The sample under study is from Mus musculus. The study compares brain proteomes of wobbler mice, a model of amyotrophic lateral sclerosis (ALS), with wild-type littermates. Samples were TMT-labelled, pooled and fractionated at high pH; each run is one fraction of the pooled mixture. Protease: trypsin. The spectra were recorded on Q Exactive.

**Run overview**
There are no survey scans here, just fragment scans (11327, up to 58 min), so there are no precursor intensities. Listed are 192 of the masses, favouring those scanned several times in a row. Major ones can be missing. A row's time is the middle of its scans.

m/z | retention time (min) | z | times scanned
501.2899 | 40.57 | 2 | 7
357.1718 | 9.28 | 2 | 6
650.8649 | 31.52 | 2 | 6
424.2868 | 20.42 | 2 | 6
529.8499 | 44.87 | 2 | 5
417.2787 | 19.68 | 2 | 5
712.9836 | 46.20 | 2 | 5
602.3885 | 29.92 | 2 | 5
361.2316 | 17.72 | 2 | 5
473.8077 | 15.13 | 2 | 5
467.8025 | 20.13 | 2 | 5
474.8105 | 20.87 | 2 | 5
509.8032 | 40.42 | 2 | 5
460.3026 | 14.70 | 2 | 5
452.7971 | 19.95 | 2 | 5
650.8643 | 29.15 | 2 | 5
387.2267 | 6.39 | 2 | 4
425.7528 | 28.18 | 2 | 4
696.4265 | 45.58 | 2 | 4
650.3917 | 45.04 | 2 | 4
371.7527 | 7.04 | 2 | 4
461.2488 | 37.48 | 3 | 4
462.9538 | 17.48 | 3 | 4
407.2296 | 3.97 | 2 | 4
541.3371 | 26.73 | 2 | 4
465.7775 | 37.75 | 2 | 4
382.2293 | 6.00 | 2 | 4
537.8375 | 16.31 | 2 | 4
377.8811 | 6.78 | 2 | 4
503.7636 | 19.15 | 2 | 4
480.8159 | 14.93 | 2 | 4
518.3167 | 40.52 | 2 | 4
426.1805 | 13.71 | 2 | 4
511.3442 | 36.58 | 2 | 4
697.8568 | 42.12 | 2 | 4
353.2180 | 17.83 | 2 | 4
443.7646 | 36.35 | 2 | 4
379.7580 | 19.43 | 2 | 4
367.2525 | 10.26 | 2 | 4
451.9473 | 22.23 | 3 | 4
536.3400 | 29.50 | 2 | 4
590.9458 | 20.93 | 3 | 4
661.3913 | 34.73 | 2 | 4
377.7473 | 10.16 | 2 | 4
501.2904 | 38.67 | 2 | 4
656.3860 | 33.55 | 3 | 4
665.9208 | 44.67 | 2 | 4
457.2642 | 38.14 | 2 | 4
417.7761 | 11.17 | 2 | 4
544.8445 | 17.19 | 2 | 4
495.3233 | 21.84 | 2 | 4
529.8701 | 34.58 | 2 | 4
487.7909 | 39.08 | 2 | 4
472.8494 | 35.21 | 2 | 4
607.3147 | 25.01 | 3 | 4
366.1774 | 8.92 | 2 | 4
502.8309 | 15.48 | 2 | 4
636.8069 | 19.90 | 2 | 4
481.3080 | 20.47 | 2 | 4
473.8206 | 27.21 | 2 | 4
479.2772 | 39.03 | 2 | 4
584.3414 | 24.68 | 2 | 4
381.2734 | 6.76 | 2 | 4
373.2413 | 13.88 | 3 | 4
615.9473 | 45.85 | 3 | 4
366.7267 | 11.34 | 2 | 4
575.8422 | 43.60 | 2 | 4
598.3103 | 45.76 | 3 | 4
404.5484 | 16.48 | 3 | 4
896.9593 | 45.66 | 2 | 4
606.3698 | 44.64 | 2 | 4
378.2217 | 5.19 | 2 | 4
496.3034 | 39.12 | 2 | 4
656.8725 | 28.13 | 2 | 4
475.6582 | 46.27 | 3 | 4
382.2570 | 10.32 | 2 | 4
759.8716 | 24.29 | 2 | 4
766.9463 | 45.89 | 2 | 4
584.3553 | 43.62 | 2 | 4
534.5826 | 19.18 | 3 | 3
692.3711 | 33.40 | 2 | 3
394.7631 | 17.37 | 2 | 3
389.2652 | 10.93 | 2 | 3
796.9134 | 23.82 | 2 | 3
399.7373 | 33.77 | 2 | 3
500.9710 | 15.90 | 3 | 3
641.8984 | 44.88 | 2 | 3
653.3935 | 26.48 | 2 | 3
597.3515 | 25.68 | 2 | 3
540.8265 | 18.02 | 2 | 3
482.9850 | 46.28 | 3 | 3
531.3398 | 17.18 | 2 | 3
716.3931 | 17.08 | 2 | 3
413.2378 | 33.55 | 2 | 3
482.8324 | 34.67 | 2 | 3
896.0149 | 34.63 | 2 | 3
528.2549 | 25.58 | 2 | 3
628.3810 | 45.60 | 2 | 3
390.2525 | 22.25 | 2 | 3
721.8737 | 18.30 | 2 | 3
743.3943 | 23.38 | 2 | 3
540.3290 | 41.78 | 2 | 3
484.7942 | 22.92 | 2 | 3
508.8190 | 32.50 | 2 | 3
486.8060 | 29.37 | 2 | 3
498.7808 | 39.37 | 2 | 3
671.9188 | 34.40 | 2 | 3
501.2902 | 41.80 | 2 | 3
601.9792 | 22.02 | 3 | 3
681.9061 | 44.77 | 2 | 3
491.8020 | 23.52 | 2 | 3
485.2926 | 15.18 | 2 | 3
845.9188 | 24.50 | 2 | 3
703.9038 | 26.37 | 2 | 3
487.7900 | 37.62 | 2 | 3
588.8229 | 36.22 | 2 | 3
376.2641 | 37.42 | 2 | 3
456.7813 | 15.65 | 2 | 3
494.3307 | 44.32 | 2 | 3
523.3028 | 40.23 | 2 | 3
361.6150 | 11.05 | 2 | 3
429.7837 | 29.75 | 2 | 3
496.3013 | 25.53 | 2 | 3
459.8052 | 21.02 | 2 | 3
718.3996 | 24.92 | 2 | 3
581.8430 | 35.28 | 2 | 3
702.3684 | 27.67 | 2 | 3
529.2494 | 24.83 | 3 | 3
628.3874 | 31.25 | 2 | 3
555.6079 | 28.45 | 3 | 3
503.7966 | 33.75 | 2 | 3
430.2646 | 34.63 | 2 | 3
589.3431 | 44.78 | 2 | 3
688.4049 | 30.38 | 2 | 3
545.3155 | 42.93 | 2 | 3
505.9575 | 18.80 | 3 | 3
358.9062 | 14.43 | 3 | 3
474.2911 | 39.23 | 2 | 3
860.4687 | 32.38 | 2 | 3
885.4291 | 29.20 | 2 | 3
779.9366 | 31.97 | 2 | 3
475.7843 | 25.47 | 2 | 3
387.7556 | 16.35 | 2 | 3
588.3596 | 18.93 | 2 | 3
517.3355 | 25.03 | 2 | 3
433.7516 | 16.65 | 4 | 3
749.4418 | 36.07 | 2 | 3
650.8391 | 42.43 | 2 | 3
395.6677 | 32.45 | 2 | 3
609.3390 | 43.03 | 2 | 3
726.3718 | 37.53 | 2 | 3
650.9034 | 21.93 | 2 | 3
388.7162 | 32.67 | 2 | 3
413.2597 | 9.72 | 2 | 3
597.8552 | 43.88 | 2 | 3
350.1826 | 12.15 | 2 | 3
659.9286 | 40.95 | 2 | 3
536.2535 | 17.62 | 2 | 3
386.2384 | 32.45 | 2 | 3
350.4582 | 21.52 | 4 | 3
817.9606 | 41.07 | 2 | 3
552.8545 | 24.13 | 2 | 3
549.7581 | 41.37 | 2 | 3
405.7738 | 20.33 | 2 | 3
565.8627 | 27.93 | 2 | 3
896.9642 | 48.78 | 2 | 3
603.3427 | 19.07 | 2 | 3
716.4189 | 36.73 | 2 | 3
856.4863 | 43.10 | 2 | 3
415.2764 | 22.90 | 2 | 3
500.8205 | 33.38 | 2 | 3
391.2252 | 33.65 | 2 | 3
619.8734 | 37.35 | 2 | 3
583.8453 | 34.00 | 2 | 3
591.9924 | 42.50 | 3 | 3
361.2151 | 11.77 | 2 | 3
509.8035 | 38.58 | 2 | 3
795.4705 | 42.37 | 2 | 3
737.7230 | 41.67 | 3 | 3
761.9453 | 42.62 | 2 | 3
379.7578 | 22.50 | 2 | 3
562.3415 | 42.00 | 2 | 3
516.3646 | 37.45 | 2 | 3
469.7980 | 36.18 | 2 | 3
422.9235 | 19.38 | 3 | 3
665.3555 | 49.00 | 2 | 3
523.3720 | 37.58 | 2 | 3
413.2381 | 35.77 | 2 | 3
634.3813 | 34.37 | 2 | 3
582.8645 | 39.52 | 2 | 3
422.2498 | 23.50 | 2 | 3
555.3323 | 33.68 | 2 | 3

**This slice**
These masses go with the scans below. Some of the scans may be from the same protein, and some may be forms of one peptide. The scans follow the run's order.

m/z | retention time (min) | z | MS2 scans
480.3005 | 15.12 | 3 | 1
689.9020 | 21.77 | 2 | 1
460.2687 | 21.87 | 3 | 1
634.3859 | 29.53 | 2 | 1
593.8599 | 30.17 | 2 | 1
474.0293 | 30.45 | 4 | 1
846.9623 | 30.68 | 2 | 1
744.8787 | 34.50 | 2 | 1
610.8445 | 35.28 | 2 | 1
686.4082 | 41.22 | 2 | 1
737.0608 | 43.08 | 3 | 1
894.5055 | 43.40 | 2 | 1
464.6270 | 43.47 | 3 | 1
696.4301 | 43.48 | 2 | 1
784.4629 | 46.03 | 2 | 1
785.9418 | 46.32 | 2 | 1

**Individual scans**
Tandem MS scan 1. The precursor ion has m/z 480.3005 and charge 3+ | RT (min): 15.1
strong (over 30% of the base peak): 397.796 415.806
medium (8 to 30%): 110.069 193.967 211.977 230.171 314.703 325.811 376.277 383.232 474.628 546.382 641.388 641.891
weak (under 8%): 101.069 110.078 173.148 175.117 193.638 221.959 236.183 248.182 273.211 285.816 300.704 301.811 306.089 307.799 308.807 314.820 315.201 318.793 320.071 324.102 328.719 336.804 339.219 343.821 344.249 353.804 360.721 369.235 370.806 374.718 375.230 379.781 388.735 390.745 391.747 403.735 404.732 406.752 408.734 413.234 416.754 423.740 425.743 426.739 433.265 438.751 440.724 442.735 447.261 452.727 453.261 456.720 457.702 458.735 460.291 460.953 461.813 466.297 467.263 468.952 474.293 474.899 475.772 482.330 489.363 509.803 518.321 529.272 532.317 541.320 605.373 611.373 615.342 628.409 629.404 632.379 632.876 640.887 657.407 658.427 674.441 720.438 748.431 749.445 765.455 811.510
Identified fragments:
546.382: y3
474.628: precursor-NH3^3
376.277: y1
230.171: tag ion
314.703: b3^2
110.069: Imm-H
383.232: b4^2
611.373: b3-NH3
447.261: b5^2
438.751: b5-NH3^2
475.772: b6^2
489.363: y2
674.441: y4
474.293: precursor-H2O^3
765.455: b4
374.718: b4-NH3^2
657.407: y4-NH3
748.431: b4-NH3
467.263: b6-NH3^2
811.510: y5
532.317: b7^2
193.638: b1^2
482.330: b2-NH3
Suggested sequence: (tmt)-RLEHQGIK(tmt)
Confidence: 99%
From: Vacuolar protein sorting-associated protein 26B (Vps26b, Q8C0E2)

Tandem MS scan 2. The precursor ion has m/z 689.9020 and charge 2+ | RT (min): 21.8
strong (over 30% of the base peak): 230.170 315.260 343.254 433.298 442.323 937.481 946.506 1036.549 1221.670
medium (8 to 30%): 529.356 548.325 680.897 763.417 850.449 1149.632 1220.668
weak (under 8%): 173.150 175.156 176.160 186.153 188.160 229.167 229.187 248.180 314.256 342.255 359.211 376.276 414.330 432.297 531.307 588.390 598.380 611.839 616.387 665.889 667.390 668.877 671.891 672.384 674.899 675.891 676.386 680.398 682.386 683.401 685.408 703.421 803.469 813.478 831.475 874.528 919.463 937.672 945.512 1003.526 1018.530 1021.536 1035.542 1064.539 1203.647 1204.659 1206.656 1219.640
Identified fragments:
433.298: y2
230.170: tag ion
343.254: b1
946.506: b7
1036.549: y8
442.323: b2
937.481: y7
315.260: a1
680.897: precursor-H2O^2
763.417: y5
529.356: b3
850.449: y6
548.325: y3
616.387: b4
676.386: y4
376.276: y1
703.421: b5
414.330: a2
831.475: b6
1003.526: b8
598.380: b4-H2O
1018.530: y8-H2O
685.408: b5-H2O
919.463: y7-H2O
588.390: a4
Suggested sequence: (tmt)-IVSSSQDGK(tmt)
Confidence: 99%
From: Guanine nucleotide-binding protein subunit beta-5 (Gnb5, P62881)

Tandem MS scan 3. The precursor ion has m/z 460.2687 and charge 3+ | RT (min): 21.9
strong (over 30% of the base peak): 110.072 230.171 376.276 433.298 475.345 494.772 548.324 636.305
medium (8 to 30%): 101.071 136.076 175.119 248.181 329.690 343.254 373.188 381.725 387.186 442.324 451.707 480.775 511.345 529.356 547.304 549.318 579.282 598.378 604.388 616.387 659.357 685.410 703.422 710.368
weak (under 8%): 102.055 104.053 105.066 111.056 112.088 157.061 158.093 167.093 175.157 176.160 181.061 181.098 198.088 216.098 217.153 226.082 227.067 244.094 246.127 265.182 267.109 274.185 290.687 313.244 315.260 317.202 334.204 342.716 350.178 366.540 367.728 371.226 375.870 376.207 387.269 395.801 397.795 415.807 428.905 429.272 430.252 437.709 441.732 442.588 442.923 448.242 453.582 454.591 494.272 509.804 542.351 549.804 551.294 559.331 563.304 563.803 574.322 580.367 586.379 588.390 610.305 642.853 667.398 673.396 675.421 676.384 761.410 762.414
Same neutral mass as scan 2, at another charge and at about the same time. Shared peaks include that scan's b2, b3, b4, b5, y1, y2, y3 and y4.
Identified fragments:
433.298: y2
548.324: y3
376.276: y1
230.171: tag ion
442.324: b2
529.356: b3
598.378: b4-H2O
616.387: b4
343.254: b1
659.357: y4-NH3
685.410: b5-H2O
511.345: b3-H2O
101.071: Imm-Q
703.422: b5
329.690: y4-H2O^2
315.260: a1
588.390: a4
675.421: a5
676.384: y4
217.153: y2^2
454.591: precursor-NH3^3
Suggested sequence: (tmt)-IVSSSQDGK(tmt)
Confidence: 99%
From: Guanine nucleotide-binding protein subunit beta-5 (Gnb5, P62881)

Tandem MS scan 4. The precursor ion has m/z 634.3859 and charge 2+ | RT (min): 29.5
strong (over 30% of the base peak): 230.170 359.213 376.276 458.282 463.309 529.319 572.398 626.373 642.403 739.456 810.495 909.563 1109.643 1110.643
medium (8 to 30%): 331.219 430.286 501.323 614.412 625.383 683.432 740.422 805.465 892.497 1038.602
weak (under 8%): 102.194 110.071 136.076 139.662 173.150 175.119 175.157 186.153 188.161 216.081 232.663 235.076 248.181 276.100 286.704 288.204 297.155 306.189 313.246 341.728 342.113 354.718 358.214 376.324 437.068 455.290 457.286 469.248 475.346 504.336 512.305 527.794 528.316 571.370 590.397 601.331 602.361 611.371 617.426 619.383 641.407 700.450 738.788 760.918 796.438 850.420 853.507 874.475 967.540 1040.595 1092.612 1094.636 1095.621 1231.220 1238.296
Identified fragments:
230.170: tag ion
529.319: b3
359.213: b1
626.373: y3
458.282: b2
642.403: b4
810.495: y5
376.276: y1
463.309: y2
909.563: y6
739.456: y4
805.465: b5
331.219: a1
430.286: a2
625.383: precursor-H2O^2
614.412: a4
892.497: b6
501.323: a3
136.076: Imm-Y
Suggested sequence: (tmt)-EVAIYSK(tmt)
Confidence: 99%
From: Guanine nucleotide-binding protein subunit beta-5 (Gnb5, P62881)

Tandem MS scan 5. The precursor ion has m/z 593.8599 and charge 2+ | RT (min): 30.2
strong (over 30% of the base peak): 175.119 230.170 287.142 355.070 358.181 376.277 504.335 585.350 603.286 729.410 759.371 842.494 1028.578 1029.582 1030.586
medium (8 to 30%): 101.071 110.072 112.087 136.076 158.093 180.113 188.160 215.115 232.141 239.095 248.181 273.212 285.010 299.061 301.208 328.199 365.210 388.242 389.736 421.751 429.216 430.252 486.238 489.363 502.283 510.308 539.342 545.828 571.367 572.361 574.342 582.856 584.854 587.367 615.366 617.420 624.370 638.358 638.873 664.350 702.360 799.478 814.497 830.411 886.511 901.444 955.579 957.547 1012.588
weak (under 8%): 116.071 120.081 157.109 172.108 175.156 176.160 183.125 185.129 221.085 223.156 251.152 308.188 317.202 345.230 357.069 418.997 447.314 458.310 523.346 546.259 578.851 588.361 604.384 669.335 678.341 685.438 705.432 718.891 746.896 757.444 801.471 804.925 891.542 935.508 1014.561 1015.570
Identified fragments:
230.170: tag ion
729.410: b5
175.119: y1
842.494: b6
585.350: precursor-NH3^2
301.208: b1
886.511: y8
502.283: b3
615.366: b4
273.212: a1
584.854: precursor-H2O^2
215.115: y2-NH3
112.087: Imm-R-NH3
158.093: y1-NH3
955.579: b7
232.141: y2
388.242: b2
814.497: a6
328.199: y3-NH3
799.478: y7
685.438: y6
157.109: y1-H2O
458.310: y4
Suggested sequence: (tmt)-ASNLNLIGR
Confidence: 99%
From: Protein cereblon (Crbn, Q8C7D2)

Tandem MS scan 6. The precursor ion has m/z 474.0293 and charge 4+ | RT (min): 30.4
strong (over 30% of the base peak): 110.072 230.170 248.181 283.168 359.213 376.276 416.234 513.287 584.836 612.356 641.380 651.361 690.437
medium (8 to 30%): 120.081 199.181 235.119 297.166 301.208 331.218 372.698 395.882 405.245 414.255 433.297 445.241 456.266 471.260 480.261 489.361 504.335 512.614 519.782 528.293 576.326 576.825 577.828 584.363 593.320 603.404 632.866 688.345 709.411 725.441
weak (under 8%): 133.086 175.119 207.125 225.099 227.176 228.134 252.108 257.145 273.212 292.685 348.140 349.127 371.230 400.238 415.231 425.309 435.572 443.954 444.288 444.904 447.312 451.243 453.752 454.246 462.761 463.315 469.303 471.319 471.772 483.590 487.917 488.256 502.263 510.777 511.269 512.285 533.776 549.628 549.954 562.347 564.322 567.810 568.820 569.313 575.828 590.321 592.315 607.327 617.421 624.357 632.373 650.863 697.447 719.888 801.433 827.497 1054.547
Identified fragments:
513.287: b3
416.234: b2
612.356: b4
376.276: y1
690.437: y4
110.072: Imm-H
230.170: tag ion
584.836: y8^2
641.380: y9^2
528.293: y7^2
584.363: a4
603.404: y3
519.782: y7-NH3^2
632.866: y9-NH3^2
414.255: y5^2
489.361: y2
725.441: b5
199.181: int. LL-CO
301.208: b1
405.245: y5-H2O^2
576.825: y8-NH3^2 isotope
576.326: y8-NH3^2
827.497: y5
462.761: y6-NH3^2
273.212: a1
252.108: int. NH
575.828: y8-H2O^2
227.176: int. LL
632.373: y9-H2O^2
225.099: int. HS
228.134: int. LN
697.447: a5
Suggested sequence: (tmt)-ADPVLLNNHSNLK(tmt)
Confidence: 99%
From: Cell cycle exit and neuronal differentiation protein 1 (Cend1, Q9JKC6)

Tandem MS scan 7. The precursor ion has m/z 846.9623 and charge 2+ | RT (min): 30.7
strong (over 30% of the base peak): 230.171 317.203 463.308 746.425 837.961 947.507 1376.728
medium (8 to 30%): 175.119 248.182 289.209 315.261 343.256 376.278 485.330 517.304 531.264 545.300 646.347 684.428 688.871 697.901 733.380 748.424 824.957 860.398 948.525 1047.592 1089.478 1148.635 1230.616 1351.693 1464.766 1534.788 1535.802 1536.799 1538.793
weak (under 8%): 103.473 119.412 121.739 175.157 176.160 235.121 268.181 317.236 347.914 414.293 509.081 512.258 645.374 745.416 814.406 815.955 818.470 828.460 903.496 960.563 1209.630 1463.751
Identified fragments:
746.425: y5
230.171: tag ion
317.203: b1
947.507: b7
463.308: y2
837.961: precursor-H2O^2
1376.728: y11
376.278: y1
289.209: a1
733.380: b5
1047.592: y8
1230.616: b10
646.347: b4
545.300: b3
1148.635: y9
688.871: y11^2
517.304: a3
828.460: b6-H2O
960.563: y7
Suggested sequence: (tmt)-SPMTSLTPGESK(tmt)
Confidence: 99%
From: Synaptotagmin-11 (Syt11, Q9R0N3)

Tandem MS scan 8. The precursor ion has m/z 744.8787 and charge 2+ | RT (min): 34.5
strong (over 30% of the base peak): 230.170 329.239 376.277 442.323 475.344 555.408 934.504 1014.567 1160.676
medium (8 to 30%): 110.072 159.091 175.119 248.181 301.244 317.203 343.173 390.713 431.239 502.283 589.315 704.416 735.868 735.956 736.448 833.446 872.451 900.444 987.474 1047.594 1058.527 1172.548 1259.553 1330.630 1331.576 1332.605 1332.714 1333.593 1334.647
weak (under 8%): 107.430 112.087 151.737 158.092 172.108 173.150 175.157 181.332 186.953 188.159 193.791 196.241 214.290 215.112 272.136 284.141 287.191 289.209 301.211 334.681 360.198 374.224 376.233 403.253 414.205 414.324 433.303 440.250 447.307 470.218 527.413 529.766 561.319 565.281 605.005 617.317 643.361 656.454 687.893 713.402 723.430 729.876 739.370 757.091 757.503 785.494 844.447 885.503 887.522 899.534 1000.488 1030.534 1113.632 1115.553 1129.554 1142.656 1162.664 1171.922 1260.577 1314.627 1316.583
Identified fragments:
230.170: tag ion
872.451: b7
589.315: b5
159.091: Imm-W
175.119: y1
900.444: y8
502.283: b4
1058.527: b8
317.203: b1
735.868: precursor-H2O^2
1172.548: y12
343.173: y4-NH3
431.239: b3
987.474: y9
158.092: y1-NH3
1129.554: b9
272.136: y3-NH3
617.317: y6
414.205: y5-NH3
1115.553: y11
374.224: b2
844.447: a7
1314.627: b12
529.766: y10^2
289.209: a1
215.112: y2-NH3
561.319: a5
1030.534: a8
470.218: int. PWW
403.253: a3
112.087: Imm-R-NH3
360.198: y4
Suggested sequence: (tmt)-SGGASPWWAAGGR
Confidence: 99%
From: NAD(+) hydrolase SARM1 (Sarm1, Q6PDS3)
Apparently also in the isolation window: (tmt)-VLITENDVK(tmt), charge 2, m/z 744.95; its peaks: y1 376.277, b2 442.323, y2 475.344, b3 555.408, b4 656.454, y4 704.416, b5 785.494, y6 934.504, b7 1014.567, y7 1047.594, b8 1113.632, y8 1160.676

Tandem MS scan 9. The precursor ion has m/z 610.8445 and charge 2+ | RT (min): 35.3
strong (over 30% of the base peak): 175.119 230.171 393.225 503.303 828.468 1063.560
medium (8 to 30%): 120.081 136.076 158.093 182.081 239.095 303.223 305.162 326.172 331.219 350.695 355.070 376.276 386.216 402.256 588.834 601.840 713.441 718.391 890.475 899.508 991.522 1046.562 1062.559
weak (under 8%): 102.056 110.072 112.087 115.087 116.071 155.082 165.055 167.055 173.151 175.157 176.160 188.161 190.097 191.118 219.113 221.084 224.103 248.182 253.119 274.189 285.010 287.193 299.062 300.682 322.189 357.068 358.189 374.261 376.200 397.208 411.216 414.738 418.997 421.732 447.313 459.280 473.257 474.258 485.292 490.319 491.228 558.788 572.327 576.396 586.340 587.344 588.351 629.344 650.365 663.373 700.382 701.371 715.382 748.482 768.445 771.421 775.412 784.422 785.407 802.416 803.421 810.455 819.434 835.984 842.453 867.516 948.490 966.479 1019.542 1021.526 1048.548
Identified fragments:
393.225: y3
828.468: b6
175.119: y1
503.303: b3
230.171: tag ion
120.081: Imm-F
601.840: precursor-H2O^2
402.256: b2
899.508: b7
331.219: b1
718.391: y6
890.475: y8
326.172: int. PLD
305.162: y2-NH3
350.695: y6-H2O^2
158.093: y1-NH3
713.441: b5
303.223: a1
376.200: y3-NH3
374.261: a2
802.416: y7-NH3
112.087: Imm-R-NH3
485.292: b3-H2O
191.118: int. AF-CO
819.434: y7
700.382: y6-H2O
219.113: int. AF
322.189: y2
491.228: y4-NH3
397.208: int. PLDA
810.455: b6-H2O
Suggested sequence: (tmt)-TATPLDAFR
Confidence: 99%
From: Glucose-fructose oxidoreductase domain-containing protein 1 (Gfod1, Q3UHD2)

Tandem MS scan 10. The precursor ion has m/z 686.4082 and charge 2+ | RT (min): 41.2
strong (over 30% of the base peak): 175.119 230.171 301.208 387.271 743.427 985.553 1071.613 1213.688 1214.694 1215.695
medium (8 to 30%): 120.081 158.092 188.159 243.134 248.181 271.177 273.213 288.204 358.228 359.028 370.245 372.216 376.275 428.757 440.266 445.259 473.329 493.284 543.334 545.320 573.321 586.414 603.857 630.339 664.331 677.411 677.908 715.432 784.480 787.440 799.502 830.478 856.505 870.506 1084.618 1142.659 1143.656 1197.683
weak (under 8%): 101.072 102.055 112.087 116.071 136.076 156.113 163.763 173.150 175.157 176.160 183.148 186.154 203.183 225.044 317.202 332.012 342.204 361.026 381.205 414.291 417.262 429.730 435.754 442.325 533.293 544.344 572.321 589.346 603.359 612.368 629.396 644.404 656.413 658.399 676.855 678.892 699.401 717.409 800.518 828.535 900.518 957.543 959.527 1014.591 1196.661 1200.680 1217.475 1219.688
Identified fragments:
230.171: tag ion
175.119: y1
985.553: b8
301.208: b1
743.427: b6
387.271: y3
1071.613: y10
1084.618: b9
630.339: b5
273.213: a1
573.321: b4
677.908: precursor-NH3^2
271.177: y2-NH3
856.505: b7
545.320: a4
677.411: precursor-H2O^2
158.092: y1-NH3
799.502: y7
358.228: b2
715.432: a6
445.259: b3
370.245: y3-NH3
288.204: y2
1014.591: y9
612.368: y5-NH3
102.055: Imm-E
112.087: Imm-R-NH3
629.396: y5
342.204: int. LEV
417.262: a3
101.072: Imm-Q
Suggested sequence: (tmt)-AGSQGLLEVLR
Confidence: 99%
From: Zinc transporter ZIP12 (Slc39a12, Q5FWH7)

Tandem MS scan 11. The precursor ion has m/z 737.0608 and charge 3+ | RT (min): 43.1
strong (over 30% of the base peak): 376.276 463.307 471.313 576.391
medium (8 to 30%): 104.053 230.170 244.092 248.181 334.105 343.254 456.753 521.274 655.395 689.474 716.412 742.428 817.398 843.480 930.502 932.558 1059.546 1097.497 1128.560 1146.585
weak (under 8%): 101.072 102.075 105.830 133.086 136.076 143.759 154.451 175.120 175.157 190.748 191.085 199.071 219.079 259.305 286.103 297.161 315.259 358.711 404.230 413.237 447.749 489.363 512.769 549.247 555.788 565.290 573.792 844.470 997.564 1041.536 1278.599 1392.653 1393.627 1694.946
Identified fragments:
463.307: y2
576.391: y3
376.276: y1
471.313: b2
230.170: tag ion
689.474: y4
843.480: b6
1128.560: b9-H2O
1059.546: b8
930.502: b7
742.428: b5
1146.585: b9
244.092: int. DQ
343.254: b1
655.395: b4
104.053: Imm-M
932.558: y6
334.105: int. SMD
219.079: int. SM
191.085: int. SM-CO
1392.653: b11
1041.536: b8-H2O
315.259: a1
101.072: Imm-Q
Suggested sequence: (tmt)-LQPSSTSESMDQLLSK(tmt)
Confidence: 99%
From: Ataxin-2 (Atxn2, O70305)

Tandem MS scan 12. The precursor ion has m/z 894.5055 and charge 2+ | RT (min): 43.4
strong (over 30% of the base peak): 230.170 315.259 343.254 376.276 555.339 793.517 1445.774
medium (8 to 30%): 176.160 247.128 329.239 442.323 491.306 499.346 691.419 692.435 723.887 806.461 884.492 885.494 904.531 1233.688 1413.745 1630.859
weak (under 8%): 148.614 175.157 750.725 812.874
Identified fragments:
343.254: b1
230.170: tag ion
1445.774: y11
315.259: a1
376.276: y1
555.339: b3
1233.688: y9
691.419: y4
904.531: y6
884.492: b6
491.306: y2
Suggested sequence: (tmt)-IPDLTDVNSIDK(tmt)
Confidence: 99%
From: Gamma-aminobutyric acid receptor subunit beta-1 (Gabrb1, P50571)

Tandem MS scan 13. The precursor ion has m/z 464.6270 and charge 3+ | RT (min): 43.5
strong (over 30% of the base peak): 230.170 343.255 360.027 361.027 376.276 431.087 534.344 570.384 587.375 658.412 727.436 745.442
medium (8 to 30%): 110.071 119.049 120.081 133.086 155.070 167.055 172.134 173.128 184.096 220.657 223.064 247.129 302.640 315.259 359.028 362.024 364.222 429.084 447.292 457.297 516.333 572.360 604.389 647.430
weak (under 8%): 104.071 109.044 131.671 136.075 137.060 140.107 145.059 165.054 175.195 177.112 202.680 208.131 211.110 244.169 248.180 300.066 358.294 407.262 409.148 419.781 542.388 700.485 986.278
Identified fragments:
534.344: y3
343.255: b1
727.436: b5-H2O
230.170: tag ion
745.442: b5
376.276: y1
587.375: b3
658.412: b4
647.430: y4
315.259: a1
120.081: Imm-F
516.333: y3-H2O
Suggested sequence: (tmt)-IPFASIASK(tmt)
Confidence: 99%
From: Glycogen debranching enzyme (Agl, F8VPN4)

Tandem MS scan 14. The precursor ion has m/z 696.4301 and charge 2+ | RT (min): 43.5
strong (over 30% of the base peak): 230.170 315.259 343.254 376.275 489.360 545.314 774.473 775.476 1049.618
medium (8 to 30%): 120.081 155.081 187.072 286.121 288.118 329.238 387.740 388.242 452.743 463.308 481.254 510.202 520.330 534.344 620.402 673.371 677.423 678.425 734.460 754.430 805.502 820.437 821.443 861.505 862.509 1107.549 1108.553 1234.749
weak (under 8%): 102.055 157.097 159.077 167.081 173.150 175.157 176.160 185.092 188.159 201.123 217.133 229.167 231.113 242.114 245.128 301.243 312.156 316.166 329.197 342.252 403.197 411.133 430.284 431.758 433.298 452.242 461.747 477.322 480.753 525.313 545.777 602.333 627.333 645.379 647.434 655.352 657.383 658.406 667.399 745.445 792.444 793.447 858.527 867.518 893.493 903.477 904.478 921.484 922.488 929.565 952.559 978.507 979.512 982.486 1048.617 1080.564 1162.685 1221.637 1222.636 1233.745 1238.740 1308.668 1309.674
The same neutral mass as scan 13, at another charge and at about the same time. Recurring here: scan 13's b1, b4, b5, y1, y3 and y4.
Identified fragments:
343.254: b1
1049.618: y8
230.170: tag ion
376.275: y1
315.259: a1
120.081: Imm-F
534.344: y3
463.308: y2
734.460: y5
805.502: y6
647.434: y4
525.313: y8^2
658.406: b4
316.166: int. PFA
929.565: b7
952.559: y7
403.197: int. PFAS
858.527: b6
745.445: b5
Suggested sequence: (tmt)-IPFASIASK(tmt)
Confidence: 90%
From: Glycogen debranching enzyme (Agl, F8VPN4)

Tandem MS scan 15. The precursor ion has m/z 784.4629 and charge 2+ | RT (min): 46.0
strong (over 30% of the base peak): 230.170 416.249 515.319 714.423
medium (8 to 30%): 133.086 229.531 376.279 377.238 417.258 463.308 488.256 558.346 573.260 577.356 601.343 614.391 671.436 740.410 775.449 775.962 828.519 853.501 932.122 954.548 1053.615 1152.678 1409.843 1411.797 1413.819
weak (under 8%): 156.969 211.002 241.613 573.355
Identified fragments:
230.170: tag ion
416.249: b1
515.319: b2
954.548: y6
376.279: y1
1053.615: y7
775.962: precursor-NH3^2
614.391: b3
577.356: y3
463.308: y2
1152.678: y8
740.410: y4
775.449: precursor-H2O^2
853.501: y5
828.519: b5
Suggested sequence: (tmt)-WVVTLYNSK(tmt)
Confidence: 99%
From: Dehydrogenase/reductase SDR family member 1 (Dhrs1, Q99L04)

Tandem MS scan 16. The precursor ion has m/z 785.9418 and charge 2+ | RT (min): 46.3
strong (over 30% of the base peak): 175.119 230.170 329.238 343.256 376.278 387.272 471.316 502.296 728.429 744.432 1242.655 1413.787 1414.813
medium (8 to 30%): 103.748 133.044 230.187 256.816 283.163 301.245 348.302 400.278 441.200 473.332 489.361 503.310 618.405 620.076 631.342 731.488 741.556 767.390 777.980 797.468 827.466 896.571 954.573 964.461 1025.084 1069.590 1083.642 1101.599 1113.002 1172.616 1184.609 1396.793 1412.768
Identified fragments:
230.170: tag ion
502.296: y4
387.272: y3
744.432: b5
175.119: y1
329.238: b1
471.316: b3
1242.655: y11
301.245: a1
400.278: b2
1069.590: b8
827.466: y7
631.342: b4
1184.609: b9
441.200: int. PIDD
133.044: Imm-C(cam)
1396.793: b11
954.573: b7
Suggested sequence: (tmt)-VAAC(cam)LPIDDVLR
Confidence: 99%
From: Protein cereblon (Crbn, Q8C7D2)

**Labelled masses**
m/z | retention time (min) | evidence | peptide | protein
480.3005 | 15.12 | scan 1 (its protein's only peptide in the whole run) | (tmt)-RLEHQGIK(tmt) | Vps26b (rests on one peptide)
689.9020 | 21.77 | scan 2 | (tmt)-IVSSSQDGK(tmt) | Gnb5
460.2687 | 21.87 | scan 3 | (tmt)-IVSSSQDGK(tmt) | Gnb5
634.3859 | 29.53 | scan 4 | (tmt)-EVAIYSK(tmt) | Gnb5
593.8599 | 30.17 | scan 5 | (tmt)-ASNLNLIGR | Crbn
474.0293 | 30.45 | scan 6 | (tmt)-ADPVLLNNHSNLK(tmt) | Cend1
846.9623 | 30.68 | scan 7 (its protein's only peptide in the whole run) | (tmt)-SPMTSLTPGESK(tmt) | Syt11 (rests on one peptide)
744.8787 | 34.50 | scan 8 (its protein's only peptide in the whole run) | (tmt)-SGGASPWWAAGGR | Sarm1 (rests on one peptide)
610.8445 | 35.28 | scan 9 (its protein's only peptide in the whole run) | (tmt)-TATPLDAFR | Gfod1 (rests on one peptide)
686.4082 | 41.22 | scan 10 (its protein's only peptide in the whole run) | (tmt)-AGSQGLLEVLR | Slc39a12 (rests on one peptide)
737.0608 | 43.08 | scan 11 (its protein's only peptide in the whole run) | (tmt)-LQPSSTSESMDQLLSK(tmt) | Atxn2 (rests on one peptide)
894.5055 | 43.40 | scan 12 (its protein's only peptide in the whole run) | (tmt)-IPDLTDVNSIDK(tmt) | Gabrb1 (rests on one peptide)
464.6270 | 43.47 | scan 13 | (tmt)-IPFASIASK(tmt) | Agl
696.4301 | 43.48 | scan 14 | (tmt)-IPFASIASK(tmt) | Agl
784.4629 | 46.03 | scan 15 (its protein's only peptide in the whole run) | (tmt)-WVVTLYNSK(tmt) | Dhrs1 (rests on one peptide)
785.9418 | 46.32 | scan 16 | (tmt)-VAAC(cam)LPIDDVLR | Crbn

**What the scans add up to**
- Scans 2, 3 and 4: 2 peptides of Guanine nucleotide-binding protein subunit beta-5 (Gnb5, P62881). These scans cover residues 120-128 and 315-321 of its 395 residues.
- Scans 5 and 16: 2 peptides of Protein cereblon (Crbn, Q8C7D2). These scans cover residues 287-298 and 368-376 of its 445 residues.